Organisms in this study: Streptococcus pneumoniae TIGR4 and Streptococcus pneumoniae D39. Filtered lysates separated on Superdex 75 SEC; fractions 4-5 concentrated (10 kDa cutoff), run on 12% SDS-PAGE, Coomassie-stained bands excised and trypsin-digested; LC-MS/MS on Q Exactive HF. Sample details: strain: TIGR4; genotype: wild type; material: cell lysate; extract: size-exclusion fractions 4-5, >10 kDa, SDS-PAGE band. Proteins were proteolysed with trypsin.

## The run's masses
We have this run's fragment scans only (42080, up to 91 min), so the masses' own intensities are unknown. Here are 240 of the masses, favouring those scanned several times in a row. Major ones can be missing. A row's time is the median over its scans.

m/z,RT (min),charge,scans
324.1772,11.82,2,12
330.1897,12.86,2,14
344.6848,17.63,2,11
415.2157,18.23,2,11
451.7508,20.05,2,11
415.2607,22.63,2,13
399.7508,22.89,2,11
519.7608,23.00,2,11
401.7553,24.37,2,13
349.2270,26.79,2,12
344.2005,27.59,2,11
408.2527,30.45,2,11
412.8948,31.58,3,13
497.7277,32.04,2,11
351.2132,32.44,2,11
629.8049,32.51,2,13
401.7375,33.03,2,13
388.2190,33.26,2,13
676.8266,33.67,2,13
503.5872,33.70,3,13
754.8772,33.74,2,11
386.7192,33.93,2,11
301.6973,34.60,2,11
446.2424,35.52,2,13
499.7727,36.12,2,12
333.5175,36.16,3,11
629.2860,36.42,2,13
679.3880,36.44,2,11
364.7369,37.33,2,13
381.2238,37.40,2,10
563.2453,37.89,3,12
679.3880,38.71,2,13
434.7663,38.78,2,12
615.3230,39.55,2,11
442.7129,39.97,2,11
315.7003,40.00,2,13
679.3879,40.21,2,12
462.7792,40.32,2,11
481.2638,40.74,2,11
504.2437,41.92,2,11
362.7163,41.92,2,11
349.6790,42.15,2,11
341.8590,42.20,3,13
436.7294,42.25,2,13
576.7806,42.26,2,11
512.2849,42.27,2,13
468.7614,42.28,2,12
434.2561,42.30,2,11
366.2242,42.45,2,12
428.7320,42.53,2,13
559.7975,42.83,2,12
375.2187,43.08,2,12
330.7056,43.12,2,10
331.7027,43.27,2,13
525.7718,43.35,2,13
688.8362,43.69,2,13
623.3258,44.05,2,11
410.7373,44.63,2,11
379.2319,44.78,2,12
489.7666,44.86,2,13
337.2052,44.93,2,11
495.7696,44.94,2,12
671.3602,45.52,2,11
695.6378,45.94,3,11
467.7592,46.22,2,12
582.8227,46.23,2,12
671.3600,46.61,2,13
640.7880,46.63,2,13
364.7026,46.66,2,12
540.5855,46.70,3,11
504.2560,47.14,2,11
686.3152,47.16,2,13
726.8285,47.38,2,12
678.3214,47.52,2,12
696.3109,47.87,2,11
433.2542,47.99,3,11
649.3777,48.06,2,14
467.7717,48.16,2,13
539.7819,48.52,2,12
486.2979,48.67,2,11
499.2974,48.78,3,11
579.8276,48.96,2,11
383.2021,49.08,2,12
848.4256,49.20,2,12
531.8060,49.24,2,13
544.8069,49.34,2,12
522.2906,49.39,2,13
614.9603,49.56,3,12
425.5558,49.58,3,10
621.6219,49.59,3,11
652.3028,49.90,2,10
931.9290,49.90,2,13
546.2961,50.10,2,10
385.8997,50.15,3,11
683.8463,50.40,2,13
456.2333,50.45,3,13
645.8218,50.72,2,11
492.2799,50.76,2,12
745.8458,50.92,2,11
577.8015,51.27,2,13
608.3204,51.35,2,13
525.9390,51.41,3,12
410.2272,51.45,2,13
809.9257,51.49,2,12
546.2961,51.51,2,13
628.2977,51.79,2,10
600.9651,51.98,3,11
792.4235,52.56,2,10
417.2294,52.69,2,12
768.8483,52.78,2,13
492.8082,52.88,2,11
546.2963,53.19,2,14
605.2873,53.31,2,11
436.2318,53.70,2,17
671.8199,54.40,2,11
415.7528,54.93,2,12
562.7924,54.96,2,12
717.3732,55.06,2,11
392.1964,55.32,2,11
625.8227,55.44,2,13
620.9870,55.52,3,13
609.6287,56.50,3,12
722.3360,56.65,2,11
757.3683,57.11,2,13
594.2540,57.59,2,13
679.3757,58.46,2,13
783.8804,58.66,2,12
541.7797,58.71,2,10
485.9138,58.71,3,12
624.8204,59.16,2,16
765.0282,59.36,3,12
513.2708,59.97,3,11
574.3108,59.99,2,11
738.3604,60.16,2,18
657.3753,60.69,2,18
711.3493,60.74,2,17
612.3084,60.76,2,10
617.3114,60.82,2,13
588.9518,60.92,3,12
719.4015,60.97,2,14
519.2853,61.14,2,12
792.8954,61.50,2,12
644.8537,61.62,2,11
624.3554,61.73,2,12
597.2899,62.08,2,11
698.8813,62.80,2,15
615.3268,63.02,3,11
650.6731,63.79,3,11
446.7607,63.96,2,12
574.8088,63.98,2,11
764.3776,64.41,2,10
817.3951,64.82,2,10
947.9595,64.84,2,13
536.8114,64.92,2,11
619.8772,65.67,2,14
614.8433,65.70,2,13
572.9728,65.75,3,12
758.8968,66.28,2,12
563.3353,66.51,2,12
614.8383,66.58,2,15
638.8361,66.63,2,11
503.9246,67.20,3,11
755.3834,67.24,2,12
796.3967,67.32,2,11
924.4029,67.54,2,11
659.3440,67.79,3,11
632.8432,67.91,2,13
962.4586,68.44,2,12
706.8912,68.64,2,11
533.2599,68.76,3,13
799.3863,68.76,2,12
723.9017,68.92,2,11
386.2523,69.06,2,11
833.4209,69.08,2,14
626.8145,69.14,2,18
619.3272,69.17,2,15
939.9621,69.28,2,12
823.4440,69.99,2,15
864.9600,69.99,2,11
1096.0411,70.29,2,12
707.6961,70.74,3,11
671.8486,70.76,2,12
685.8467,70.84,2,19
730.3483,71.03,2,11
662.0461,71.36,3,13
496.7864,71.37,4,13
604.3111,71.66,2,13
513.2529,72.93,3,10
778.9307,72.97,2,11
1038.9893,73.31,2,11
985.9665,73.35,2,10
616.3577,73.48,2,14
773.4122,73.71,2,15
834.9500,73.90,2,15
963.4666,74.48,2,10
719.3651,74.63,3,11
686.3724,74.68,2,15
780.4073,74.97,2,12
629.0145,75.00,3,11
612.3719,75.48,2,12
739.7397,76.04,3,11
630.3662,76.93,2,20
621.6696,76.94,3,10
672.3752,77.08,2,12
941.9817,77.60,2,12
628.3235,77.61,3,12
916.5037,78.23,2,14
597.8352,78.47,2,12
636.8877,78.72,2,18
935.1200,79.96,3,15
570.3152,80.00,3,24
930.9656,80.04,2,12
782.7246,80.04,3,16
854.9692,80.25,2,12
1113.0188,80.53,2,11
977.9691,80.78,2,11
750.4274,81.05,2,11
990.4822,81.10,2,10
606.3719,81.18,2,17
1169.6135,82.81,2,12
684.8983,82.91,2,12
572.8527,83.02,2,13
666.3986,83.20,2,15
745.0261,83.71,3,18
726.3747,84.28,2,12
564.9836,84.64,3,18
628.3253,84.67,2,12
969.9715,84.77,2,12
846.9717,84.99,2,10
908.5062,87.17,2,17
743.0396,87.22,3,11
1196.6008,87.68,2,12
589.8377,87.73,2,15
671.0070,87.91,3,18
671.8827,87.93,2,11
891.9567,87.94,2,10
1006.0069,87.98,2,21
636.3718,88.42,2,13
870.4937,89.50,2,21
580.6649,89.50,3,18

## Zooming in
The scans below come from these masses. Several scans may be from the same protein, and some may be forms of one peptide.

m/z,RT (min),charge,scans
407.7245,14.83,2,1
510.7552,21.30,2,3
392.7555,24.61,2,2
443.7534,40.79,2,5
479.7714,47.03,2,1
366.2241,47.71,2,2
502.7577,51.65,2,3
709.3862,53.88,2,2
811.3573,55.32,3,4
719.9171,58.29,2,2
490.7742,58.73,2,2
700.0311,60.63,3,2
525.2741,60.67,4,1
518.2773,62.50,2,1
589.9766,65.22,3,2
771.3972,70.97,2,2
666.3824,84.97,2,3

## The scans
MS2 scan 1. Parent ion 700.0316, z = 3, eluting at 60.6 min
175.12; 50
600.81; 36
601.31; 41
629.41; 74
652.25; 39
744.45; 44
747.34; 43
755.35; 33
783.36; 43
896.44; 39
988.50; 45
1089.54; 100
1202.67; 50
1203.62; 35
Proposed peptides:
- GSEAHSTIILTDEDKNVLR (90%)
From: UPF0371 protein SPD_0310 (SPD_0310, Q04MC1) (or a close relative)
Peaks accounted for: 1089.54 (y9); 629.41 (y5); 175.12 (y1); 988.50 (y8); 783.36 (b8); 896.44 (b9)

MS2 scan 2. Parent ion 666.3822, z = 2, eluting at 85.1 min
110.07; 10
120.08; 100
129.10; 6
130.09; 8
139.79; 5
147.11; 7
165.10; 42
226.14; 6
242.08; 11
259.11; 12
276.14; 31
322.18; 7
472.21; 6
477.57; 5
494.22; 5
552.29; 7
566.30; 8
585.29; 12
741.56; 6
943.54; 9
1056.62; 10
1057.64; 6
Proposed peptides:
- FQLDELNLLVK (90%)
From: Type I restriction-modification system, S subunit (SP_0887, A0A0H2UPP5)
Peaks accounted for: 120.08 (F immonium); 276.14 (b2); 259.11 (b2-NH3); 1056.62 (y9); 943.54 (y8); 130.09 (y1-NH3); 147.11 (y1); 129.10 (y1-H2O); 472.21 (internal DELN)

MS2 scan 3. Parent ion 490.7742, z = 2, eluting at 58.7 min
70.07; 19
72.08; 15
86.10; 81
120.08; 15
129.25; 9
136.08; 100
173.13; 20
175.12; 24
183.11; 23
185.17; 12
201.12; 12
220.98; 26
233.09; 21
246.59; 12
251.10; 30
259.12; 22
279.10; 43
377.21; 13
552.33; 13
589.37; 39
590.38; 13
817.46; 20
Proposed peptides:
- YDIVLTTR (99%)
From: Type I restriction-modification system, S subunit (SP_0887, A0A0H2UPP5)
Peaks accounted for: 136.08 (Y immonium); 86.10 (L/I immonium); 279.10 (b2); 589.37 (y5); 251.10 (a2); 175.12 (y1); 72.08 (V immonium); 377.21 (y3)

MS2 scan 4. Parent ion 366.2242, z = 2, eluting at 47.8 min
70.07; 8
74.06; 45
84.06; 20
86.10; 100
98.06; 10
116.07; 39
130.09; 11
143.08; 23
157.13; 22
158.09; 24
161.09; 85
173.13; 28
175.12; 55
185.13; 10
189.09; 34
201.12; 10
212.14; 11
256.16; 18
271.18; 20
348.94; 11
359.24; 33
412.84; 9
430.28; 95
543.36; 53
Proposed peptides:
- TSLAALR (98%)
From: Rhodanese-like domain (SPD_0590, A0A0H2ZLF6)
Peaks accounted for: 86.10 (L/I immonium); 430.28 (y4); 161.09 (a2); 175.12 (y1); 543.36 (y5); 74.06 (a1); 189.09 (b2); 359.24 (y3); 173.13 (internal SL-CO); 158.09 (y1-NH3); 143.08 (internal AA); 157.13 (internal LA-CO); 271.18 (y2-NH3); 256.16 (internal LAA); 185.13 (internal LA); 201.12 (internal SL)

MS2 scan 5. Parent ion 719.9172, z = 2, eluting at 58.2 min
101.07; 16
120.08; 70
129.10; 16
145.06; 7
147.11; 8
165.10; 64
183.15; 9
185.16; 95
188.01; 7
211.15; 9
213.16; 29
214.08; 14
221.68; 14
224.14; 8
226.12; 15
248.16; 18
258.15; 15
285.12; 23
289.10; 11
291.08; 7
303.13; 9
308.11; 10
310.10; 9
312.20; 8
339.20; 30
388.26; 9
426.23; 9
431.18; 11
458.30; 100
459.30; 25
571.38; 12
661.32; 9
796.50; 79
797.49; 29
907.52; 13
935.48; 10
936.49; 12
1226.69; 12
Proposed peptides:
- VISGSAQPQLPITK (90%)
From: Type I restriction-modification system, S subunit (SP_0887, A0A0H2UPP5)
Peaks accounted for: 458.30 (y4); 185.16 (a2); 796.50 (y7); 339.20 (b4-H2O); 213.16 (b2); 248.16 (y2); 129.10 (y1-H2O); 101.07 (Q immonium); 226.12 (internal QP); 258.15 (internal ISG); 907.52 (y8-NH3); 1226.69 (y12); 571.38 (y5); 183.15 (internal LP-CO); 211.15 (internal LP); 426.23 (b5-H2O); 147.11 (y1); 145.06 (internal SG)

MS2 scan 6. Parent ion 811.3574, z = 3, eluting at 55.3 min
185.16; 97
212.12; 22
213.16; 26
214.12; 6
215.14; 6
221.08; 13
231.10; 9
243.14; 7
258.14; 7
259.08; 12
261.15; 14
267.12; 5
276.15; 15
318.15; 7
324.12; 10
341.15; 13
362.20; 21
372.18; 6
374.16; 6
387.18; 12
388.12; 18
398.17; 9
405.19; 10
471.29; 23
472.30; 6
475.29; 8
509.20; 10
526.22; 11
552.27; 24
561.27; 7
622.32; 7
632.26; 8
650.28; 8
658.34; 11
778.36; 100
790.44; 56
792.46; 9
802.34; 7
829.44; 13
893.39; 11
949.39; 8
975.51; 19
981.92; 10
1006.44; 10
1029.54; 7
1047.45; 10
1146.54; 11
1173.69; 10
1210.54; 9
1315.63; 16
Proposed peptides: none found

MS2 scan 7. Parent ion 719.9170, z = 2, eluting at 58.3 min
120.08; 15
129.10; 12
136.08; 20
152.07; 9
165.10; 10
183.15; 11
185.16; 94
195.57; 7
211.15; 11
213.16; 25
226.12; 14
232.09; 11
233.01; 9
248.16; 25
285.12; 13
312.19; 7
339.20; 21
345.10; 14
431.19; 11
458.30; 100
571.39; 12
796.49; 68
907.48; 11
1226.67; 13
Same precursor as scan 5 and at about the same time. Recurring here: that scan's b2, y2, y4, y5, y7 and y12.
Proposed peptides:
- VISGSAQPQLPITK (90%)
From: Type I restriction-modification system, S subunit (SP_0887, A0A0H2UPP5)
Peaks accounted for: 458.30 (y4); 185.16 (a2); 796.49 (y7); 213.16 (b2); 248.16 (y2); 339.20 (b4-H2O); 226.12 (internal QP); 1226.67 (y12); 129.10 (y1-H2O); 571.39 (y5); 232.09 (internal SGS); 183.15 (internal LP-CO); 211.15 (internal LP)

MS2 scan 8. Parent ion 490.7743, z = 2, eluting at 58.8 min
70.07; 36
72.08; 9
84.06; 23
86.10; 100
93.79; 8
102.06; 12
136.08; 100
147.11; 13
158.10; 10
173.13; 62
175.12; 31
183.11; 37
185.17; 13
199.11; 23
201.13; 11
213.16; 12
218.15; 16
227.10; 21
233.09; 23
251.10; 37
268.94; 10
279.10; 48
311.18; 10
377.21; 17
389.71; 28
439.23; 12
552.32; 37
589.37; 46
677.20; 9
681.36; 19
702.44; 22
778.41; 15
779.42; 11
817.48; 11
The same precursor as scan 3 and at about the same time. Shared peaks include scan 3's b2, y1, y3 and y5.
Proposed peptides:
- YDIVLTTR (99%)
From: Type I restriction-modification system, S subunit (SP_0887, A0A0H2UPP5)
Peaks accounted for: 136.08 (Y immonium); 86.10 (L/I immonium); 279.10 (b2); 589.37 (y5); 251.10 (a2); 175.12 (y1); 702.44 (y6); 377.21 (y3); 185.17 (internal IV-CO); 213.16 (internal IV); 817.48 (y7); 158.10 (y1-NH3); 72.08 (V immonium)

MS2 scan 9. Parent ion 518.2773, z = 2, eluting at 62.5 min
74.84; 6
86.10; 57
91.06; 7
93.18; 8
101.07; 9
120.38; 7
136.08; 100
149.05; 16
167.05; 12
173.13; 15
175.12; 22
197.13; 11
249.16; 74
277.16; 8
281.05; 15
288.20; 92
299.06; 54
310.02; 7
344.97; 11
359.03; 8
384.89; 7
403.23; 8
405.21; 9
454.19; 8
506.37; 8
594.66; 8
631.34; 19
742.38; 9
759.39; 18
Proposed peptides:
- YIQIDDLR (99%)
From: Type I restriction-modification system, S subunit (SP_0887, A0A0H2UPP5)
Peaks accounted for: 136.08 (Y immonium); 288.20 (y2); 249.16 (a2); 86.10 (L/I immonium); 175.12 (y1); 631.34 (y5); 759.39 (y6); 405.21 (b3); 742.38 (y6-NH3); 101.07 (Q immonium); 403.23 (y3)

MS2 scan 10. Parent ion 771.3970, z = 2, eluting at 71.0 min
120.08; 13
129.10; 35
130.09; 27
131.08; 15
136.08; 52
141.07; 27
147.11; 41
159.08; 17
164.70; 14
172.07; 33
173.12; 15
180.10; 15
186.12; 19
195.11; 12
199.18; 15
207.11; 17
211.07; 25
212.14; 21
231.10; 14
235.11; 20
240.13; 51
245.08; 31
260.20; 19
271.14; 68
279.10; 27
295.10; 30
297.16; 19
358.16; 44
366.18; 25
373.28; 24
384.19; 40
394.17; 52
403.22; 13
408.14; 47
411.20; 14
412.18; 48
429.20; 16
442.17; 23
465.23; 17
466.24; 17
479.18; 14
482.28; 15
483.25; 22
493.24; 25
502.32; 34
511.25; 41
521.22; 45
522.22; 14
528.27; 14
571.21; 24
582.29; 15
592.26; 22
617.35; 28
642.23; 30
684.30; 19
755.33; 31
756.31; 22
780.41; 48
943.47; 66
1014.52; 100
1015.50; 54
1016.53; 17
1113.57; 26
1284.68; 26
Proposed peptides:
- GTVGNVAYYDELIK (99%)
From: Type I restriction-modification system, S subunit (SP_0887, A0A0H2UPP5)
Peaks accounted for: 1014.52 (y8); 271.14 (internal VGN); 943.47 (y7); 136.08 (Y immonium); 240.13 (b3-H2O); 412.18 (b5-NH3); 780.41 (y6); 408.14 (internal YDE); 521.22 (internal YDEL); 358.16 (internal DEL); 511.25 (b6-NH3); 147.11 (y1); 129.10 (y1-H2O); 502.32 (y4); 617.35 (y5); 141.07 (b2-H2O); 130.09 (y1-NH3); 1113.57 (y9); 373.28 (y3); 297.16 (b4-H2O); 260.20 (y2); 159.08 (b2); 131.08 (a2); 582.29 (b7-NH3); 411.20 (b5-H2O); 528.27 (b6)

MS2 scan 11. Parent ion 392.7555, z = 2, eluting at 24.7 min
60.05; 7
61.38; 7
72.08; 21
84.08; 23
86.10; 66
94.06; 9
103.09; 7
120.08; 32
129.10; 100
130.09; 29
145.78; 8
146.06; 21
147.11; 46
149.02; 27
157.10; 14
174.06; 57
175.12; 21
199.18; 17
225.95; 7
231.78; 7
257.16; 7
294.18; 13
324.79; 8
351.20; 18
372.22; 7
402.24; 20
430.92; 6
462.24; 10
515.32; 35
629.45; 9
Proposed peptides: unassigned

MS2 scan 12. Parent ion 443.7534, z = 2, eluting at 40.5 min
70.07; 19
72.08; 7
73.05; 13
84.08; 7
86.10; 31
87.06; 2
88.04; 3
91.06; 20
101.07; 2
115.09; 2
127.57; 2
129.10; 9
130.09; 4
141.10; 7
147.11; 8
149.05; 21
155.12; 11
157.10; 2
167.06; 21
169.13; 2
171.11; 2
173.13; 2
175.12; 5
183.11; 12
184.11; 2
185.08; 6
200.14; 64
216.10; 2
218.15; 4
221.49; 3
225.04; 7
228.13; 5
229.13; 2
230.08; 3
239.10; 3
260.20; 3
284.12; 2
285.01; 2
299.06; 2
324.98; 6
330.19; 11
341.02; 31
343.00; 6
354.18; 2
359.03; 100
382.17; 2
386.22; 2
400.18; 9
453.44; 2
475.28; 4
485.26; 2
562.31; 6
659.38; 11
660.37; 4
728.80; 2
Proposed peptides:
- NIPSSQLK (98%)
From: Rhodanese-like domain (SPD_0590, A0A0H2ZLF6)
Peaks accounted for: 200.14 (a2); 86.10 (L/I immonium); 70.07 (P immonium); 330.19 (y6^2+); 659.38 (y6); 400.18 (internal PSSQ); 129.10 (y1-H2O); 147.11 (y1); 84.08 (K-NH3 immonium); 562.31 (y5); 228.13 (b2); 475.28 (y4); 130.09 (y1-NH3); 260.20 (y2); 101.07 (Q immonium); 87.06 (a1)

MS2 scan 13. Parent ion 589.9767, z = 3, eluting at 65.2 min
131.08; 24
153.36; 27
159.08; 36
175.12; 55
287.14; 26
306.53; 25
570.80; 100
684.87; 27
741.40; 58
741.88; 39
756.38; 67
Proposed peptides:
- TGQLIDLRDPAEFHR (90%)
From: Rhodanese-like domain (SPD_0590, A0A0H2ZLF6)
Peaks accounted for: 570.80 (y9^2+); 756.38 (y6); 741.40 (b7); 175.12 (y1); 159.08 (b2); 287.14 (b3); 131.08 (a2)

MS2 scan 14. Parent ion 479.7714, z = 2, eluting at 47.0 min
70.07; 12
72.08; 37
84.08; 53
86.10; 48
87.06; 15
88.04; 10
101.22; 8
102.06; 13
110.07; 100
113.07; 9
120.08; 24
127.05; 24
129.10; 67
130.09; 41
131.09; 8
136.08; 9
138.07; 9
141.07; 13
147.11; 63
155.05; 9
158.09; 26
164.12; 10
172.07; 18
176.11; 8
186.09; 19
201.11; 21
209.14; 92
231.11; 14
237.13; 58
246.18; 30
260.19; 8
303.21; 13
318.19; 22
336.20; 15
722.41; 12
Proposed peptides:
- HVVFTEVK (99%)
From: Large ribosomal subunit protein bL33 (rpmG, Q04I36)
Peaks accounted for: 110.07 (H immonium); 209.14 (a2); 147.11 (y1); 237.13 (b2); 130.09 (y1-NH3); 72.08 (V immonium); 246.18 (y2); 120.08 (F immonium); 318.19 (b3-H2O); 336.20 (b3); 102.06 (E immonium); 722.41 (y6)

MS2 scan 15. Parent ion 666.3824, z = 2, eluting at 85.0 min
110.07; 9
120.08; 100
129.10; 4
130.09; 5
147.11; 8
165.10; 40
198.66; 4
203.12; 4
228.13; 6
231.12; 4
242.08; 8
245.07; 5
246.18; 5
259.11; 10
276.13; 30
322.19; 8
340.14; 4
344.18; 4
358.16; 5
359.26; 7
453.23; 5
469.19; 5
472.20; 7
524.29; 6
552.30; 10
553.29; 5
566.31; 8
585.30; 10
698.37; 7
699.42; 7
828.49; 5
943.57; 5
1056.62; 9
Same precursor as scan 2 and at about the same time. Recurring here: scan 2's b2, y1 and y9.
Proposed peptides:
- FQLDELNLLVK (90%)
From: Type I restriction-modification system, S subunit (SP_0887, A0A0H2UPP5)
Peaks accounted for: 120.08 (F immonium); 276.13 (b2); 259.11 (b2-NH3); 1056.62 (y9); 147.11 (y1); 359.26 (y3); 472.20 (internal DELN); 228.13 (internal LN); 130.09 (y1-NH3); 246.18 (y2)

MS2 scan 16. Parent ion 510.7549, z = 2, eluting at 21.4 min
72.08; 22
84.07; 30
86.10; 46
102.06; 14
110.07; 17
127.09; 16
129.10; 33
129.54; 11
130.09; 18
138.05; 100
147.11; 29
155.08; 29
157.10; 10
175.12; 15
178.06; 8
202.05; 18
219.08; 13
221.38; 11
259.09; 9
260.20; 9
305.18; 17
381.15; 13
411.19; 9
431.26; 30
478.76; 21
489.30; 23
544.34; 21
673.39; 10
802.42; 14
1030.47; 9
Proposed peptides:
- AM[+15.9949]EELGNLK (99%)
From: UPF0371 protein SPD_0310 (SPD_0310, Q04MC1) (or a close relative)
Peaks accounted for: 86.10 (L/I immonium); 129.10 (y1-H2O); 431.26 (y4); 155.08 (b2-CH4SO); 147.11 (y1); 478.76 (parent-CH4SO^2+); 544.34 (y5); 130.09 (y1-NH3); 102.06 (E immonium); 802.42 (y7); 219.08 (b2); 673.39 (y6); 260.20 (y2)

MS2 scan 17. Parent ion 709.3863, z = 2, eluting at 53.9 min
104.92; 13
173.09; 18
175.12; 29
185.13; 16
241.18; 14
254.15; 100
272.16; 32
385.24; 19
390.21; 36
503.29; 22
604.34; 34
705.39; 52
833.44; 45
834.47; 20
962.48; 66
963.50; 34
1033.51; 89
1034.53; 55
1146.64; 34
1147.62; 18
Proposed peptides:
- ATVLAEQTTLSQR (99%)
From: Type I restriction-modification system, S subunit (SP_0887, A0A0H2UPP5)
Peaks accounted for: 254.15 (b3-H2O); 1033.51 (y9); 962.48 (y8); 705.39 (y6); 833.44 (y7); 390.21 (y3); 604.34 (y5); 272.16 (b3); 175.12 (y1); 503.29 (y4); 385.24 (b4); 173.09 (b2); 185.13 (internal LA)

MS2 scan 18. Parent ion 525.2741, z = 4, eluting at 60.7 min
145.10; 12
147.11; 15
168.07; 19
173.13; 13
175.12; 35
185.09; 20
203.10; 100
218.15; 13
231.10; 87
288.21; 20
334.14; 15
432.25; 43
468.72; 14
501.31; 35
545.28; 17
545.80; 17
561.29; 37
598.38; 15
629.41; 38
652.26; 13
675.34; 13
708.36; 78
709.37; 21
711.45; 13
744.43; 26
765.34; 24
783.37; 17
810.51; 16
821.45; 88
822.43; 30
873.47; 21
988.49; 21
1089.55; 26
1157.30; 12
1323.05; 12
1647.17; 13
The same neutral mass as scan 1, in a different charge state and at about the same time. Recurring here: scan 1's b8, y1, y5, y8 and y9.
Proposed peptides:
- GSEAHSTIILTDEDKNVLR (99%)
From: UPF0371 protein SPD_0310 (SPD_0310, Q04MC1) (or a close relative)
Peaks accounted for: 629.41 (y5); 501.31 (y4); 175.12 (y1); 744.43 (y6); 1089.55 (y9); 765.34 (b8-H2O); 873.47 (y7); 988.49 (y8); 288.21 (y2); 783.37 (b8); 545.28 (y9^2+); 652.26 (b7-H2O)

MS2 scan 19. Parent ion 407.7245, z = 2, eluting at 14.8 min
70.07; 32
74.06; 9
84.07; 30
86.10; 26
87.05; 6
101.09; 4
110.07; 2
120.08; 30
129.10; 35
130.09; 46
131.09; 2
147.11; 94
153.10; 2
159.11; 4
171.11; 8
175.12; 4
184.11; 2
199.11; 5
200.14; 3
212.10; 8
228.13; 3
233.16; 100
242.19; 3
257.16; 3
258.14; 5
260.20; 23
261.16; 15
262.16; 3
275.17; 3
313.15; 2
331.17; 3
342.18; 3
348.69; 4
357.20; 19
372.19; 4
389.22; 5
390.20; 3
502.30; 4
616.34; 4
Proposed peptides:
- TPNLNQK (99%)
From: Type I restriction-modification system, S subunit (SP_0887, A0A0H2UPP5)
Peaks accounted for: 147.11 (y1); 130.09 (y1-NH3); 129.10 (y1-H2O); 70.07 (P immonium); 86.10 (L/I immonium); 357.20 (y6^2+); 74.06 (a1); 171.11 (a2); 212.10 (internal PN); 389.22 (y3); 258.14 (y2-NH3); 199.11 (b2); 616.34 (y5); 348.69 (y6-NH3^2+); 502.30 (y4); 372.19 (y3-NH3); 200.14 (internal NL-CO); 275.17 (y2); 228.13 (internal NL); 257.16 (y2-H2O); 342.18 (internal NLN); 184.11 (internal PN-CO); 313.15 (b3)

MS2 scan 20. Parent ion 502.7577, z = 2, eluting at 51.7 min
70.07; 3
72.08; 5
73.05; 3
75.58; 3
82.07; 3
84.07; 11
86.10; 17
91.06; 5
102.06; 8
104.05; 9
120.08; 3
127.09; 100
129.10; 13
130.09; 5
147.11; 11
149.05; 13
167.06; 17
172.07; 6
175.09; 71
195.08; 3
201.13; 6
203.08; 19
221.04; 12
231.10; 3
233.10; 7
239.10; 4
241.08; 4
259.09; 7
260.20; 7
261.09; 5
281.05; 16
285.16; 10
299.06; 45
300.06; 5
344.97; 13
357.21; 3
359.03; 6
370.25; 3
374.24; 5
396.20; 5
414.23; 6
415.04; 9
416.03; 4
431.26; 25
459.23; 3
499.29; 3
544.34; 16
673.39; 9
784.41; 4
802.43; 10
Against scan 16, the neutral mass is about 15.99 Da lighter. Recurring here: scan 16's y1, y2, y4, y5, y6 and y7. Shifted by that mass: scan 16's b2 to 203.08.
Proposed peptides:
- AMEELGNLK (99%)
From: UPF0371 protein SPD_0310 (SPD_0310, Q04MC1) (or a close relative)
Peaks accounted for: 175.09 (a2); 431.26 (y4); 203.08 (b2); 86.10 (L/I immonium); 544.34 (y5); 129.10 (y1-H2O); 147.11 (y1); 285.16 (internal LGN); 802.43 (y7); 104.05 (M immonium); 673.39 (y6); 102.06 (E immonium); 260.20 (y2); 414.23 (y4-NH3); 130.09 (y1-NH3); 374.24 (y3); 784.41 (y7-H2O); 357.21 (y3-NH3)

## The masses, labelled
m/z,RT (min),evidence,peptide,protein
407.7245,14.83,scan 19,TPNLNQK,"Type I restriction-modification system, S subunit (A0A0H2UPP5)"
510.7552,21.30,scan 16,AM[+15.9949]EELGNLK,SPD_0310 (or a close relative)
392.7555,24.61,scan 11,unlabelled,-
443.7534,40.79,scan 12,NIPSSQLK,Rhodanese-like domain (A0A0H2ZLF6)
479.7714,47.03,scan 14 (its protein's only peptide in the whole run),HVVFTEVK,rpmG (rests on one peptide)
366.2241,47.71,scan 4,TSLAALR,Rhodanese-like domain (A0A0H2ZLF6)
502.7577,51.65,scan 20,AMEELGNLK,SPD_0310 (or a close relative)
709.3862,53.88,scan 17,ATVLAEQTTLSQR,"Type I restriction-modification system, S subunit (A0A0H2UPP5)"
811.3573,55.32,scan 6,unlabelled,-
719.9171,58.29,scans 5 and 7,VISGSAQPQLPITK,"Type I restriction-modification system, S subunit (A0A0H2UPP5)"
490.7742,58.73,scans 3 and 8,YDIVLTTR,"Type I restriction-modification system, S subunit (A0A0H2UPP5)"
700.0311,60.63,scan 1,GSEAHSTIILTDEDKNVLR,SPD_0310 (or a close relative)
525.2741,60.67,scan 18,GSEAHSTIILTDEDKNVLR,SPD_0310 (or a close relative)
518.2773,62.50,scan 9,YIQIDDLR,"Type I restriction-modification system, S subunit (A0A0H2UPP5)"
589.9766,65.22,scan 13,TGQLIDLRDPAEFHR,Rhodanese-like domain (A0A0H2ZLF6)
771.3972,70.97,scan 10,GTVGNVAYYDELIK,"Type I restriction-modification system, S subunit (A0A0H2UPP5)"
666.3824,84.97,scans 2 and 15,FQLDELNLLVK,"Type I restriction-modification system, S subunit (A0A0H2UPP5)"

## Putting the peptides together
- Scans 1, 16, 18 and 20: 2 peptides of UPF0371 protein SPD_0310 (SPD_0310, Q04MC1). These scans cover residues 447-474 of its 494 residues. Each could also come from a close relative.
- Scans 2, 3, 5, 7, 8, 9, 10, 15, 17 and 19: 7 peptides of Type I restriction-modification system, S subunit (SP_0887, A0A0H2UPP5). These scans cover residues 18-38, 161-171, 251-272, 289-295 and 309-322 of its 373 residues.
- Scans 4, 12 and 13: 3 peptides of Rhodanese-like domain (SPD_0590, A0A0H2ZLF6). These scans cover residues 42-56 and 64-78 of its 126 residues.